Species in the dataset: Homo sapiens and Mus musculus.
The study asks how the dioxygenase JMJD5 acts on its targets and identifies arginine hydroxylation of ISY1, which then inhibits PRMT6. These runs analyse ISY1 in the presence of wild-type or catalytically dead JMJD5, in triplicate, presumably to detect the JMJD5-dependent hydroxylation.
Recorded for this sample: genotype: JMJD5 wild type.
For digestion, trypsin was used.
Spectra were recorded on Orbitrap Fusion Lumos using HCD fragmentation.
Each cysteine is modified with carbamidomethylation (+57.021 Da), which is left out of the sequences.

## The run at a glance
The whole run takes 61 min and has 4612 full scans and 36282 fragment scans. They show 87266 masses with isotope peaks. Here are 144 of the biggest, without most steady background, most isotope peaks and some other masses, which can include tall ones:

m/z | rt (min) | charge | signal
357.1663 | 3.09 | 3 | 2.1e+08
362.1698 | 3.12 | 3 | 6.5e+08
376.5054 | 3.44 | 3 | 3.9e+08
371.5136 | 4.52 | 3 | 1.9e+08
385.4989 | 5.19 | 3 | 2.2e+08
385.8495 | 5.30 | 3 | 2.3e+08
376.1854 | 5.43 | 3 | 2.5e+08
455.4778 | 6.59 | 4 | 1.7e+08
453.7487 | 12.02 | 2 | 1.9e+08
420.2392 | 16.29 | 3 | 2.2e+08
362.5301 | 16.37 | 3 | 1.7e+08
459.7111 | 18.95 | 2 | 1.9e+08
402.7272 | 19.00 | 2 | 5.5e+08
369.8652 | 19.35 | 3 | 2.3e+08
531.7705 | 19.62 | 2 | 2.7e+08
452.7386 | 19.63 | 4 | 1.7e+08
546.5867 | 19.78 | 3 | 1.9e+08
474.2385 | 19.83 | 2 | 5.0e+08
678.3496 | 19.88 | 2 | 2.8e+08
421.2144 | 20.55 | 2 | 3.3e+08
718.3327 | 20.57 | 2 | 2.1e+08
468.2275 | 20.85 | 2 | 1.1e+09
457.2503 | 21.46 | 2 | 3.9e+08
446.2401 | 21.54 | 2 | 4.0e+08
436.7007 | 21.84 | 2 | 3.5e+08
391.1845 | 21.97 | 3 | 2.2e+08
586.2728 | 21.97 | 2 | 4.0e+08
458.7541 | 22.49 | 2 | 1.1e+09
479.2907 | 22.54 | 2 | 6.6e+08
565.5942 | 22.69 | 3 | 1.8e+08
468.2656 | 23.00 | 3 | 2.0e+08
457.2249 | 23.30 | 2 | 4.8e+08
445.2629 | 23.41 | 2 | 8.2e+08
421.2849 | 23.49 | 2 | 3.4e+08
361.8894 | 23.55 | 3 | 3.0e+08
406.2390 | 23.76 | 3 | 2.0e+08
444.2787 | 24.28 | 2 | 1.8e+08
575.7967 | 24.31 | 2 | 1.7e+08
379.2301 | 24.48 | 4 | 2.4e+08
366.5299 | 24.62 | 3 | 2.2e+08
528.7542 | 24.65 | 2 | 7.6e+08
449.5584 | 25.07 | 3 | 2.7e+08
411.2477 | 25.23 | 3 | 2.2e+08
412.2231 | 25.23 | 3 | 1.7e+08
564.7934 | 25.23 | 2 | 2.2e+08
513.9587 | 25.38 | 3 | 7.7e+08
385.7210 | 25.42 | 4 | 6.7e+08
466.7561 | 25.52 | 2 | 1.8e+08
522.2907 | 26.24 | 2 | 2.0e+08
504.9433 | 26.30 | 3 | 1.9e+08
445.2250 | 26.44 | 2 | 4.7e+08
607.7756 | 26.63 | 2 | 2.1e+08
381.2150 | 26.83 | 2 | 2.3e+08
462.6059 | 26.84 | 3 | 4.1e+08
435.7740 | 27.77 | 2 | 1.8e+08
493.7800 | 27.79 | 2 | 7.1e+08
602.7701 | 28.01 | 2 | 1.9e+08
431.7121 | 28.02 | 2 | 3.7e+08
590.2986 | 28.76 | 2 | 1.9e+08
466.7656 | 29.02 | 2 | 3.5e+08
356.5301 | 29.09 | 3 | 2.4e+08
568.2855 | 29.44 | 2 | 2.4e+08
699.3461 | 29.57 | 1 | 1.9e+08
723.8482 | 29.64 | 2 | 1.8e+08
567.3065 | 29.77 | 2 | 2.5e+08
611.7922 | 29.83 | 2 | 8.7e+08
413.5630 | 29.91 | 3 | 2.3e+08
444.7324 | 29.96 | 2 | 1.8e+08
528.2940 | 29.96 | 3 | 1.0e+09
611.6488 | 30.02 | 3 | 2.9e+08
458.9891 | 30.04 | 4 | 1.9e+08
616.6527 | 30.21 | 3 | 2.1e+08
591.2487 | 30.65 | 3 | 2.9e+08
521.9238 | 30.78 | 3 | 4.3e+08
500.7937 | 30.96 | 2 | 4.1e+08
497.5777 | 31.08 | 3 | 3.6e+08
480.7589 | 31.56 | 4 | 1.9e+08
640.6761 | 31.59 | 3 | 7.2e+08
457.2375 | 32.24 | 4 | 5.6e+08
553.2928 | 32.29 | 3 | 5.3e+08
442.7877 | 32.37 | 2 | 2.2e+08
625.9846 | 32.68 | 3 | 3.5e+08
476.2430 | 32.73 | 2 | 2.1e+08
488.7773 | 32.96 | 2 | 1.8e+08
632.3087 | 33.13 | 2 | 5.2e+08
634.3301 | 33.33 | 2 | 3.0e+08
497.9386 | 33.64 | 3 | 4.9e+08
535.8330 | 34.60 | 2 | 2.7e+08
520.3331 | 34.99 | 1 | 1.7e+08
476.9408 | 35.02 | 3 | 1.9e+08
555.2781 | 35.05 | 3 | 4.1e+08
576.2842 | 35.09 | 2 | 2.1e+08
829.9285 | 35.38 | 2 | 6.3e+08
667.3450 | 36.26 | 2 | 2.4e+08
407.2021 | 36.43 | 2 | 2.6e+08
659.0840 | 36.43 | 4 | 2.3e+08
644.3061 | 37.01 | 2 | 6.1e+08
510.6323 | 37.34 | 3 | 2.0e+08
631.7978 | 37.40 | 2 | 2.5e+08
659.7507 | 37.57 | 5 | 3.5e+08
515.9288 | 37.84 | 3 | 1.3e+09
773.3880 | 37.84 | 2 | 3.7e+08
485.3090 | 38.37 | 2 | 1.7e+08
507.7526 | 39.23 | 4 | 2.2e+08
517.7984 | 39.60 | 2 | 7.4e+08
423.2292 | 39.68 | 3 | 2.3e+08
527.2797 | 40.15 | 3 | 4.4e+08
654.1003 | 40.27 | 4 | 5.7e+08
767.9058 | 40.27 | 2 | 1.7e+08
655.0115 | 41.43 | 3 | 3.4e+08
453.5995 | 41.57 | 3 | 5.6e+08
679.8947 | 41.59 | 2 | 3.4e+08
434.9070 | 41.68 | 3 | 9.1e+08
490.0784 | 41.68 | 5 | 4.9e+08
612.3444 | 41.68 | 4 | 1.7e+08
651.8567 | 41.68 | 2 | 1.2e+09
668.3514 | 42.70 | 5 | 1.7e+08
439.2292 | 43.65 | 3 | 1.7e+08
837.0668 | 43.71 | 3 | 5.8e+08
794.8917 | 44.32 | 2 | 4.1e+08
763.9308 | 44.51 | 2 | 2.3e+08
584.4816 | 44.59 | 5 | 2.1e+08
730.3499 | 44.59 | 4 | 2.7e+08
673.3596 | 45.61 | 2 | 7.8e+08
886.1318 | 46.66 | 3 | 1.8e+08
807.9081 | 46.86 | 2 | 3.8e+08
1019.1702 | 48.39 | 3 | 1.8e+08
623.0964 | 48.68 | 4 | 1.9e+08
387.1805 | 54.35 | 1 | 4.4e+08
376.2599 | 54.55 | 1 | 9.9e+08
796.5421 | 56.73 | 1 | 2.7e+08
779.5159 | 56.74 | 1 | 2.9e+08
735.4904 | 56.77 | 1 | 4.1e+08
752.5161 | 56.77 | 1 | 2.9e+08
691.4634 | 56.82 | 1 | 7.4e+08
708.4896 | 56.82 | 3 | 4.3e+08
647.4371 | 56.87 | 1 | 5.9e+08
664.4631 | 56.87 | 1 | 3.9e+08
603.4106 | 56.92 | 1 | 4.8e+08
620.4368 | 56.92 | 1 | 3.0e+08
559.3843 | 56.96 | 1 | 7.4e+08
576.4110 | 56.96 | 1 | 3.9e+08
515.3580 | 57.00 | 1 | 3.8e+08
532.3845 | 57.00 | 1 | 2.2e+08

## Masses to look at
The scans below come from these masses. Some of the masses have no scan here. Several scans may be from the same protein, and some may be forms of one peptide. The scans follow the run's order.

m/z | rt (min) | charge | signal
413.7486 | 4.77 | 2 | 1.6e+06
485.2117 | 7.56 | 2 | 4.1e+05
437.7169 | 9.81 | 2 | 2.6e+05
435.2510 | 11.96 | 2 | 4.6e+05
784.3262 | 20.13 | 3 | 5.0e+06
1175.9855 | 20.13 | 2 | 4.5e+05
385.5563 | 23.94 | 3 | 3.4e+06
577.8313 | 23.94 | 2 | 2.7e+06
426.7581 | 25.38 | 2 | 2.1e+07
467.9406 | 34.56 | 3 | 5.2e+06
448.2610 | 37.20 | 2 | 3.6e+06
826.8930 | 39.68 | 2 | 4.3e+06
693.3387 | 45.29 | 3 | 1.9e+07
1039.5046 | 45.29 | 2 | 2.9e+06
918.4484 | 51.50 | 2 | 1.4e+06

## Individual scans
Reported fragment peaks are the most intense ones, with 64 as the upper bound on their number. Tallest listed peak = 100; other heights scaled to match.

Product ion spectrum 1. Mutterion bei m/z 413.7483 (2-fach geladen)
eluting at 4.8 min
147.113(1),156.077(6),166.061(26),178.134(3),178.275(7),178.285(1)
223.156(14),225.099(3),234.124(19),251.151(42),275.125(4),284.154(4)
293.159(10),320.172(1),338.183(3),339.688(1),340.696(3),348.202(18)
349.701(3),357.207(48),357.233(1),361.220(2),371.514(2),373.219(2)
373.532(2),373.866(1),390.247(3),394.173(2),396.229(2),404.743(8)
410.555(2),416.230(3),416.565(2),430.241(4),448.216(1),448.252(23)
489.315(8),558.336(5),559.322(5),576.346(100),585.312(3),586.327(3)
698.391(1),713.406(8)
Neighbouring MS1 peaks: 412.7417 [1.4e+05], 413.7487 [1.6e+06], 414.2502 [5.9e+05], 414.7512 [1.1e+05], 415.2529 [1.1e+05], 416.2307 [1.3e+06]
Fragment assignments: 147.113 (y1), 223.156 (a2), 225.099 (internal HS), 251.151 (b2), 320.172 (b3-H2O), 338.183 (b3), 340.696 (b6²⁺), 348.202 (y6-H2O²⁺), 357.207 (y6²⁺), 373.219 (y3-NH3), 390.247 (y3), 404.743 (prec-H2O²⁺), 430.241 (internal SVSR), 489.315 (y4), 558.336 (y5-H2O), 559.322 (y5-NH3), 576.346 (y5), 713.406 (y6)
ID: IHSVSRK
Certainty: 0.80
Also possible: none
From: Dual specificity protein phosphatase 14 (DUSP14, O95147), if the peptide is right

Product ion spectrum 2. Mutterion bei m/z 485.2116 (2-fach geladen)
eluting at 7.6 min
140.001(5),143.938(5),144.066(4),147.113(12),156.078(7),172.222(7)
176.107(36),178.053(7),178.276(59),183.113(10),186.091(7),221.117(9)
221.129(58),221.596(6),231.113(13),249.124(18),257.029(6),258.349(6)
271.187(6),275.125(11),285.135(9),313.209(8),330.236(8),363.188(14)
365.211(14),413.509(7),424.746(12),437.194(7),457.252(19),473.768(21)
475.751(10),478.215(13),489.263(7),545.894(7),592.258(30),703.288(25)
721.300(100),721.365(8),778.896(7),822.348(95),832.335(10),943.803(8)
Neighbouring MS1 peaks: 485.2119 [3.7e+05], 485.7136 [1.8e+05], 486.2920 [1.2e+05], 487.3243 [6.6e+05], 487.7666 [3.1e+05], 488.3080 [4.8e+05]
Fragment assignments: 147.113 (y1), 221.129 (a2), 231.113 (b2-H2O), 249.124 (b2), 363.188 (y3), 478.215 (y4), 592.258 (y5), 703.288 (y6-H2O), 721.300 (y6), 822.348 (y7)
ID: FTENDSEK
Certainty: 0.99
Also possible: none
From: Beta-catenin-like protein 1 (CTNNBL1, Q8WYA6)

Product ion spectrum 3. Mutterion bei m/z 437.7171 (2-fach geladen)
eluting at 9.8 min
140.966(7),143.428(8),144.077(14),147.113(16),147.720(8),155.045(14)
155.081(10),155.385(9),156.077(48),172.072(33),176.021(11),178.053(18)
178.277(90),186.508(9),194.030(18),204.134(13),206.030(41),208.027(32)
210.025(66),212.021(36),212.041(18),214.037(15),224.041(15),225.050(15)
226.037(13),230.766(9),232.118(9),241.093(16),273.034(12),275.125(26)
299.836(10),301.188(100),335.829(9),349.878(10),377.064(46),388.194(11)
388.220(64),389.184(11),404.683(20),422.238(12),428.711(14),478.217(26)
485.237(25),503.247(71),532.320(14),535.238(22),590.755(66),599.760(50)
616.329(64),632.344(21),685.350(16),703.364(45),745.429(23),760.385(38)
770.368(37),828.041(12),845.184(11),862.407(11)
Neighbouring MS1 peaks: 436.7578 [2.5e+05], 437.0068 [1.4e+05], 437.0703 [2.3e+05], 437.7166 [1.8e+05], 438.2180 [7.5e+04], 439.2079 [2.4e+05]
Fragment assignments: 144.077 (a2), 147.113 (y1), 155.045 (b2-NH3), 172.072 (b2), 204.134 (y2), 241.093 (b3-H2O), 301.188 (y3), 388.220 (y4), 428.711 (prec-H2O²⁺), 485.237 (y5-H2O), 503.247 (y5), 616.329 (y6), 685.350 (y7-H2O), 703.364 (y7), 760.385 (y8)
ID: NGSLDSPGK
Certainty: 0.99
Also possible: none
From: Nuclear migration protein nudC (NUDC, Q9Y266)

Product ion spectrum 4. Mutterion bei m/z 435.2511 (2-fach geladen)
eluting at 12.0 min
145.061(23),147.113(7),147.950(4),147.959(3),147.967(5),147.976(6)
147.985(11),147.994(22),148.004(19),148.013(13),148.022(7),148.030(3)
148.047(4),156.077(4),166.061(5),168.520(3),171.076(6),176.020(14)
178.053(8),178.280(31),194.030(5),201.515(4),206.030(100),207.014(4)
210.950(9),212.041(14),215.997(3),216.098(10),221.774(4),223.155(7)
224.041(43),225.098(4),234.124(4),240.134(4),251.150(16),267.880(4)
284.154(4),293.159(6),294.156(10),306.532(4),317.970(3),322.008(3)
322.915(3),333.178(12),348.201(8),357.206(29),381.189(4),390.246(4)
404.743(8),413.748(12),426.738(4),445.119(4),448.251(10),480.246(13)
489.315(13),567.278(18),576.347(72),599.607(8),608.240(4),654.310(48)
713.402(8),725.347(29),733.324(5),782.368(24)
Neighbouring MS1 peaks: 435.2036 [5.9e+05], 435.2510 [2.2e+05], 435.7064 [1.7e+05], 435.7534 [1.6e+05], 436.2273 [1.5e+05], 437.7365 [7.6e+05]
Fragment assignments: 147.113 (y1), 294.156 (b2), 348.201 (y6-H2O²⁺), 357.206 (y6²⁺), 381.189 (b3), 390.246 (y3), 426.738 (prec-NH3²⁺), 489.315 (y4), 576.347 (y5), 713.402 (y6)
ID: [Carbamyl]-IHSVSRK
Certainty: 0.85
Also possible: none
From: Dual specificity protein phosphatase 14 (DUSP14, O95147)

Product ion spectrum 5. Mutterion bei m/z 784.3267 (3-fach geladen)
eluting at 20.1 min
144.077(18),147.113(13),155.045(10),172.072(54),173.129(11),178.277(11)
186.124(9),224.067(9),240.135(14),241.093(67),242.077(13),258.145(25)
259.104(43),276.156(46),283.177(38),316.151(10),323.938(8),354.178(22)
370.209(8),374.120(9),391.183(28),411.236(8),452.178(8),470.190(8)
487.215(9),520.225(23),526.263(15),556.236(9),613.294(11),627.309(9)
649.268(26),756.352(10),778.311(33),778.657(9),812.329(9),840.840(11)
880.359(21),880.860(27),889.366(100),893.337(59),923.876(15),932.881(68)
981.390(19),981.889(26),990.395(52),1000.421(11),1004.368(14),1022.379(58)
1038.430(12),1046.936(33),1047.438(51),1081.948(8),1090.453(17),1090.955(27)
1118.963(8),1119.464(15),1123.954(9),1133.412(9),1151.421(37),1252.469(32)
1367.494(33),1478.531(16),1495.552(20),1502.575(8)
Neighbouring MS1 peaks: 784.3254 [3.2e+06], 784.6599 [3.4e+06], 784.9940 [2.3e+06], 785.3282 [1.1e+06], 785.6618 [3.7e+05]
Fragment assignments: 144.077 (a2), 147.113 (y1), 155.045 (b2-NH3), 172.072 (b2), 186.124 (internal GK), 241.093 (b3-H2O), 242.077 (b3-NH3), 258.145 (y2-H2O), 259.104 (b3), 276.156 (y2), 283.177 (internal PGK), 316.151 (internal SLD), 354.178 (b4-H2O), 370.209 (internal SPGK), 374.120 (internal EED), 391.183 (y3), 411.236 (internal PGKQ), 470.190 (b5-NH3), 487.215 (b5), 520.225 (y4), 526.263 (internal PGKQD), 556.236 (b6-H2O), 627.309 (internal PGKQDT), 649.268 (y5), 778.311 (y6), 778.657 (prec-NH3³⁺), 812.329 (y13²⁺), 840.840 (y14²⁺), 880.359 (y15-H2O²⁺), 880.860 (y15-NH3²⁺), 889.366 (y15²⁺), 893.337 (y7), 923.876 (y16-H2O²⁺), 932.881 (y16²⁺), 981.390 (y17-H2O²⁺), 981.889 (y17-NH3²⁺), 990.395 (y17²⁺), 1004.368 (y8-H2O), 1022.379 (y8), 1046.936 (y18²⁺), 1047.438 (y18²⁺ isotope), 1081.948 (y19-NH3²⁺), 1090.453 (y19²⁺), 1090.955 (y19²⁺ isotope), 1118.963 (y20²⁺), 1119.464 (y20²⁺ isotope), 1133.412 (y9-H2O), 1151.421 (y9), 1252.469 (y10), 1367.494 (y11), 1478.531 (y12-NH3), 1495.552 (y12)
ID: NGSLDSPGKQDTEEDEEEDEK
Certainty: 0.99
Also possible: none
From: Nuclear migration protein nudC (NUDC, Q9Y266)

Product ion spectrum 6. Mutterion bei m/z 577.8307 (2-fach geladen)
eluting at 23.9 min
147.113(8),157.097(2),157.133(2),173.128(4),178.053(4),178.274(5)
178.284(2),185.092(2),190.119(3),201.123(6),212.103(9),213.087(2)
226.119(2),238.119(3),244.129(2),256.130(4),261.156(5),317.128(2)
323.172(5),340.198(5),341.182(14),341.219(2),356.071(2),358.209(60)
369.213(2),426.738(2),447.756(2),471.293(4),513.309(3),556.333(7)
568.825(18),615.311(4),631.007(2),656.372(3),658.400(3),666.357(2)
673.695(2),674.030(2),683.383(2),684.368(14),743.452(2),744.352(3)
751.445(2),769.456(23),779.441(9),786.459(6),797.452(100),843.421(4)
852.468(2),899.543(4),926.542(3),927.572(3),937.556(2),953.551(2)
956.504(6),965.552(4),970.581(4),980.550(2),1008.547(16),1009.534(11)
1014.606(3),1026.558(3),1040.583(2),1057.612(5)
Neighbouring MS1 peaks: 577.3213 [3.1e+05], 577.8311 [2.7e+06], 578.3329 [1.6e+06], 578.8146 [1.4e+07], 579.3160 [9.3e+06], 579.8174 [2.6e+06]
Fragment assignments: 147.113 (y1), 201.123 (a2), 212.103 (internal PN), 244.129 (y2-NH3), 261.156 (y2), 340.198 (y3-H2O), 341.182 (y3-NH3), 358.209 (y3), 447.756 (b8²⁺), 471.293 (y4), 513.309 (y9²⁺), 568.825 (prec-H2O²⁺), 656.372 (a6), 666.357 (b6-H2O), 684.368 (b6), 769.456 (a7), 779.441 (b7-H2O), 797.452 (b7), 926.542 (y8), 980.550 (a9), 1008.547 (b9)
ID: EVERGIIPNK
Certainty: 0.99
Also possible: none
From: Tight junction protein 1 (TJP1, Q07157)
Further peaks fit a co-eluting peptide: TVIVEPQGGEK [z=2] - 615.311 (y6), 744.352 (y7), 843.421 (y8), 956.504 (y9)

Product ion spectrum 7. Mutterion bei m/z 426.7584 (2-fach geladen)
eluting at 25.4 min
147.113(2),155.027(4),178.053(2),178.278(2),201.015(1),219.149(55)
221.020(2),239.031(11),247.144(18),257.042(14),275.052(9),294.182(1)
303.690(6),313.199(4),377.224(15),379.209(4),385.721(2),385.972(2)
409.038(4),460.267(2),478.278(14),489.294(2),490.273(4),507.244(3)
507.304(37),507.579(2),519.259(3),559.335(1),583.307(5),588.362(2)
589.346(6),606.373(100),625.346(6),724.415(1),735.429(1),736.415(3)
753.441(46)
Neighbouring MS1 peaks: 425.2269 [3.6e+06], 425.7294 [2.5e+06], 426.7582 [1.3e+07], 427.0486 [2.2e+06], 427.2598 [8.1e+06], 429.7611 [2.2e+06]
Fragment assignments: 147.113 (y1), 219.149 (a2), 247.144 (b2), 294.182 (y2), 303.690 (y5²⁺), 313.199 (internal VGR), 377.224 (y6²⁺), 460.267 (internal FVGR), 489.294 (y4-H2O), 490.273 (y4-NH3), 507.304 (y4), 559.335 (b5), 589.346 (y5-NH3), 606.373 (y5), 736.415 (y6-NH3), 753.441 (y6)
ID: VFVGRFK
Certainty: 0.99
Also possible: none
From: Polyadenylate-binding protein 1 (PABPC1, P11940) (or a close relative)

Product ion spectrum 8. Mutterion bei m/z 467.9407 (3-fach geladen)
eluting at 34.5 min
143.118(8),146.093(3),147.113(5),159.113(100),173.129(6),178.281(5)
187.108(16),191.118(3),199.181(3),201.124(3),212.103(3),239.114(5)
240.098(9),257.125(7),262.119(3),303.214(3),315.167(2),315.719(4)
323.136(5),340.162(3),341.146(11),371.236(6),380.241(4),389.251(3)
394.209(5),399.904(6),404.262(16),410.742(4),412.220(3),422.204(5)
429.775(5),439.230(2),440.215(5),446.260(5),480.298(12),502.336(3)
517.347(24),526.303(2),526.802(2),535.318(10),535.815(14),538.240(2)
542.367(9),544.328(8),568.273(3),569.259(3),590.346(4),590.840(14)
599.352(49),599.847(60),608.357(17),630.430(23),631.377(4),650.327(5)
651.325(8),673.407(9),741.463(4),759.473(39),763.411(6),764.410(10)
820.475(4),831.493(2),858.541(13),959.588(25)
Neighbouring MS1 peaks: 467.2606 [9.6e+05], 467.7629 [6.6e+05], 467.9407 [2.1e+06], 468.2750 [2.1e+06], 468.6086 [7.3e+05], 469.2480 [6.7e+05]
Fragment assignments: 147.113 (y1), 159.113 (a2), 173.129 (internal TV-CO), 187.108 (b2), 201.124 (internal TV), 257.125 (internal QQ), 303.214 (y2), 315.167 (b3), 315.719 (y5²⁺), 371.236 (y6-H2O²⁺), 380.241 (y6²⁺), 404.262 (y3), 429.775 (y7²⁺), 480.298 (y8²⁺), 517.347 (y4), 535.318 (y9-H2O²⁺), 535.815 (y9-NH3²⁺), 544.328 (y9²⁺), 599.352 (y10-H2O²⁺), 599.847 (y10-NH3²⁺), 608.357 (y10²⁺), 630.430 (y5), 741.463 (y6-H2O), 759.473 (y6), 858.541 (y7), 959.588 (y8)
ID: SVQQTVELLTRK
Certainty: 0.99
Also possible: none
From: Mediator of RNA polymerase II transcription subunit 20 (MED20, Q9H944)

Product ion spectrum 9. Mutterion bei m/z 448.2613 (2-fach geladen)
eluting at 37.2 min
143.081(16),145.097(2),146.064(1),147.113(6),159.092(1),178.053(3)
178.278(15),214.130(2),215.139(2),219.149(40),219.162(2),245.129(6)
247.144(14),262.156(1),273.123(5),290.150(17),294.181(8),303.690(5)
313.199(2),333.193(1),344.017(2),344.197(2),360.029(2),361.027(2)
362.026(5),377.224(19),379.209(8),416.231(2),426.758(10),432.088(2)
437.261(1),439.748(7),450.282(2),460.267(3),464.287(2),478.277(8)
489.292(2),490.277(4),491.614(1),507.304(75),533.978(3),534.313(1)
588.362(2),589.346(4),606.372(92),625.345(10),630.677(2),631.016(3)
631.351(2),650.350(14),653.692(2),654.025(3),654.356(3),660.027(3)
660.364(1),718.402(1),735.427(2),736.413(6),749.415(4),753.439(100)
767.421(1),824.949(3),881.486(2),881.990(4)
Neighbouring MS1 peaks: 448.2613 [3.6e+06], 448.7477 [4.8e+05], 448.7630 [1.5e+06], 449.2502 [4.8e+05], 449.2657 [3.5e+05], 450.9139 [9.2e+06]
Compared with scan 7, this peptide measures about 43.01 Da heavier. Shared peaks include that scan's y1, y2, y4, y5, y5²⁺, y6 and y6²⁺. Moved by the same mass: scan 7's b2 to 290.150.
Fragment assignments: 143.081 (b1), 147.113 (y1), 214.130 (internal GR), 219.149 (internal FV-CO), 247.144 (internal FV), 262.156 (a2), 290.150 (b2), 294.181 (y2), 303.690 (y5²⁺), 313.199 (internal VGR), 377.224 (y6²⁺), 439.748 (prec-NH3²⁺), 450.282 (y3), 460.267 (internal FVGR), 489.292 (y4-H2O), 490.277 (y4-NH3), 507.304 (y4), 589.346 (y5-NH3), 606.372 (y5), 736.413 (y6-NH3), 749.415 (b6), 753.439 (y6)
ID: [Carbamyl]-VFVGRFK
Certainty: 0.75
Also possible: none
From: Polyadenylate-binding protein 1 (PABPC1, P11940) (or a close relative), if the peptide is right

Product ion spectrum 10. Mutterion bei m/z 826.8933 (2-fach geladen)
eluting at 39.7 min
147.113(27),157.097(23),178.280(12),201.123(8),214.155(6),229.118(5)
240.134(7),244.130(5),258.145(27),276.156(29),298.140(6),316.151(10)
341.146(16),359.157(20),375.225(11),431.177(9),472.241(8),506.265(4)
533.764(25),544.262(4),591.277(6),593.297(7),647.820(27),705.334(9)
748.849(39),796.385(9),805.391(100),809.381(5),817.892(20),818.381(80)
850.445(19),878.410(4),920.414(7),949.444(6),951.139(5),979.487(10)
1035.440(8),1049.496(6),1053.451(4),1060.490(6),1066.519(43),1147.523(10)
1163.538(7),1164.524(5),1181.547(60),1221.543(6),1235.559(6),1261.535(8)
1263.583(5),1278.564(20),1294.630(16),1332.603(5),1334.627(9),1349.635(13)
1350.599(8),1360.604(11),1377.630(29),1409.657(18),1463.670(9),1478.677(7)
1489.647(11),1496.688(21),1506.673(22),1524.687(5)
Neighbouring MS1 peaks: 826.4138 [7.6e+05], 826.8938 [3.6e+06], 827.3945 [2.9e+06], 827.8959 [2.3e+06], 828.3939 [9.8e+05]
Fragment assignments: 147.113 (y1), 157.097 (b1), 201.123 (internal DL-CO), 229.118 (internal DL), 244.130 (b2), 258.145 (y2-H2O), 276.156 (y2), 298.140 (internal SDL-H2O), 316.151 (internal SDL), 341.146 (b3-H2O), 359.157 (b3), 375.225 (y3), 431.177 (internal SDLD), 472.241 (b4), 506.265 (y4), 533.764 (y9²⁺), 591.277 (y10²⁺), 593.297 (y5), 647.820 (y11²⁺), 705.334 (y12²⁺), 748.849 (y13²⁺), 817.892 (prec-H2O²⁺), 818.381 (prec-NH3²⁺), 850.445 (y7), 979.487 (y8), 1049.496 (y9-NH3), 1060.490 (b9), 1066.519 (y9), 1147.523 (b10), 1163.538 (y10-H2O), 1164.524 (y10-NH3), 1181.547 (y10), 1261.535 (b11-NH3), 1278.564 (b11), 1294.630 (y11), 1349.635 (a12), 1360.604 (b12-NH3), 1377.630 (b12), 1409.657 (y12), 1478.677 (y13-H2O), 1489.647 (b13-NH3), 1496.688 (y13), 1506.673 (b13)
ID: [Carbamyl]-LSDLDSETRSMVEK
Certainty: 0.70
Also possible: none
From: Nuclear migration protein nudC (NUDC, Q9Y266), if the peptide is right

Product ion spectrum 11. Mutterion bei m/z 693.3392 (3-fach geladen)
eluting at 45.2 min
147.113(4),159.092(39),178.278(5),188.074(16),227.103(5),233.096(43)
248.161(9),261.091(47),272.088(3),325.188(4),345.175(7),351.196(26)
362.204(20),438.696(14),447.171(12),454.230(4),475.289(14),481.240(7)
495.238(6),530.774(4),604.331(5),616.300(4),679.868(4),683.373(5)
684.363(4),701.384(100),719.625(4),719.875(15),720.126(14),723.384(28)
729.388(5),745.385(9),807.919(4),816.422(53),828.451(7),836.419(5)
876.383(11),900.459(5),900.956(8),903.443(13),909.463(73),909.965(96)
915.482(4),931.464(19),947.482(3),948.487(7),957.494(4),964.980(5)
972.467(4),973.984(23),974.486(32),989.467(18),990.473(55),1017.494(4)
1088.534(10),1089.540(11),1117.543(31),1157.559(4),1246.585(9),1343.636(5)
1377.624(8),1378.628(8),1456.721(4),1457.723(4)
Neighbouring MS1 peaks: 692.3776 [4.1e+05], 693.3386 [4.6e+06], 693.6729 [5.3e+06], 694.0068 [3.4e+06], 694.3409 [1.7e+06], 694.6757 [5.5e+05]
Fragment assignments: 147.113 (y1), 159.092 (imm. W), 227.103 (internal PE), 233.096 (a2), 248.161 (y2), 261.091 (b2), 345.175 (y3-NH3), 351.196 (y6²⁺), 362.204 (y3), 438.696 (b6²⁺), 447.171 (b3), 454.230 (internal PEIN), 475.289 (y4), 495.238 (b7²⁺), 604.331 (y5), 616.300 (internal WWSR), 679.868 (y12²⁺), 683.373 (y6-H2O), 684.363 (y6-NH3), 701.384 (y6), 723.384 (y13²⁺), 876.383 (b6), 900.459 (y15-H2O²⁺), 900.956 (y15-NH3²⁺), 903.443 (y8), 909.463 (y15²⁺), 909.965 (y15²⁺ isotope), 964.980 (y16-H2O²⁺), 972.467 (y9-H2O), 973.984 (y16²⁺), 974.486 (y16²⁺ isotope), 989.467 (b7), 990.473 (y9), 1088.534 (b8), 1089.540 (y10), 1157.559 (b9-H2O), 1377.624 (b11), 1378.628 (b11 isotope)
ID: MEWWSRLVSSDPEINTK
Certainty: 0.99
Also possible: none
From: Nuclear migration protein nudC (NUDC, Q9Y266)

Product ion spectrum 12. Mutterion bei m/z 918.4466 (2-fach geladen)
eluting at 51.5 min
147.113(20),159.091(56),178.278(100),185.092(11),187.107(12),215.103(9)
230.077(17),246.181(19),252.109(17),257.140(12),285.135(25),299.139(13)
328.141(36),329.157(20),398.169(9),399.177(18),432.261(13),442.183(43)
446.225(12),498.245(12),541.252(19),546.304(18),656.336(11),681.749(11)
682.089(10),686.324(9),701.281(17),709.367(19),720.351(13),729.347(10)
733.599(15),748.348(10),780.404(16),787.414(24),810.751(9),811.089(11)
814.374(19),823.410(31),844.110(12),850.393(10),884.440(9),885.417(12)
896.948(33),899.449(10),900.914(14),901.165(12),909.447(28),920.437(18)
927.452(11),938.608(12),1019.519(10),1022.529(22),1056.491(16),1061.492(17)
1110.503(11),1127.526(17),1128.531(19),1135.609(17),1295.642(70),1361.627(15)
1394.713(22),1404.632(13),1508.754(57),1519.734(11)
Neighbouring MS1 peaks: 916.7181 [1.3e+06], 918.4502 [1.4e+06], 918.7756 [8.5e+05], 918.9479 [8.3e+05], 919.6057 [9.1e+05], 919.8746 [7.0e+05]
Fragment assignments: 147.113 (y1), 159.091 (imm. W), 246.181 (y2), 252.109 (internal HN), 328.141 (b2), 432.261 (y3), 442.183 (b3), 446.225 (y7-H2O²⁺), 541.252 (b4), 546.304 (y4), 701.281 (b5), 709.367 (y5), 780.404 (y6), 814.374 (b6), 823.410 (y13²⁺), 909.447 (y7), 927.452 (b7), 1022.529 (y8), 1056.491 (b8), 1110.503 (b9-NH3), 1127.526 (b9), 1128.531 (b9 isotope), 1135.609 (y9), 1295.642 (y10), 1394.713 (y11), 1404.632 (b11), 1508.754 (y12)
ID: [Carbamyl]-FHNVCLLEAYNWVK
Certainty: 0.85
Also possible: none
From: Dual specificity protein phosphatase 14 (DUSP14, O95147)

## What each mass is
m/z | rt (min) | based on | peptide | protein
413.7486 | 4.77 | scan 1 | IHSVSRK (uncertain) | DUSP14, if the peptide is right
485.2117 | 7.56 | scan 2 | FTENDSEK | CTNNBL1
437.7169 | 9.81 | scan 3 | NGSLDSPGK | NUDC
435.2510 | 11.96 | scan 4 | [Carbamyl]-IHSVSRK | DUSP14
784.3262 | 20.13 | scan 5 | NGSLDSPGKQDTEEDEEEDEK | NUDC
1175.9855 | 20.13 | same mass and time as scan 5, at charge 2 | NGSLDSPGKQDTEEDEEEDEK | NUDC
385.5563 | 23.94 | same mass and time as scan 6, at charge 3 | EVERGIIPNK | TJP1
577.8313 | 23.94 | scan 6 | EVERGIIPNK | TJP1
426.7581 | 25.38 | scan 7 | VFVGRFK | PABPC1 (or a close relative)
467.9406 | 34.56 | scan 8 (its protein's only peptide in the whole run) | SVQQTVELLTRK | MED20 (rests on one peptide)
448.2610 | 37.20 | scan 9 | [Carbamyl]-VFVGRFK (uncertain) | PABPC1 (or a close relative), if the peptide is right
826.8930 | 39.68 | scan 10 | [Carbamyl]-LSDLDSETRSMVEK (uncertain) | NUDC, if the peptide is right
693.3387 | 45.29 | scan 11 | MEWWSRLVSSDPEINTK | NUDC
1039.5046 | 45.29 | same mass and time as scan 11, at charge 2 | MEWWSRLVSSDPEINTK | NUDC
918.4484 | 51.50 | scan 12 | [Carbamyl]-FHNVCLLEAYNWVK | DUSP14

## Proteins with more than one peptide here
- Scans 3, 5 and 11: 3 peptides of Nuclear migration protein nudC (NUDC, Q9Y266). These scans cover residues 134-154 and 251-267 of its 331 residues. Scan 10 may belong here too.
- Scans 4 and 12: 2 peptides of Dual specificity protein phosphatase 14 (DUSP14, O95147). These scans cover residues 97-103 and 129-142 of its 198 residues. Scan 1 may belong here too.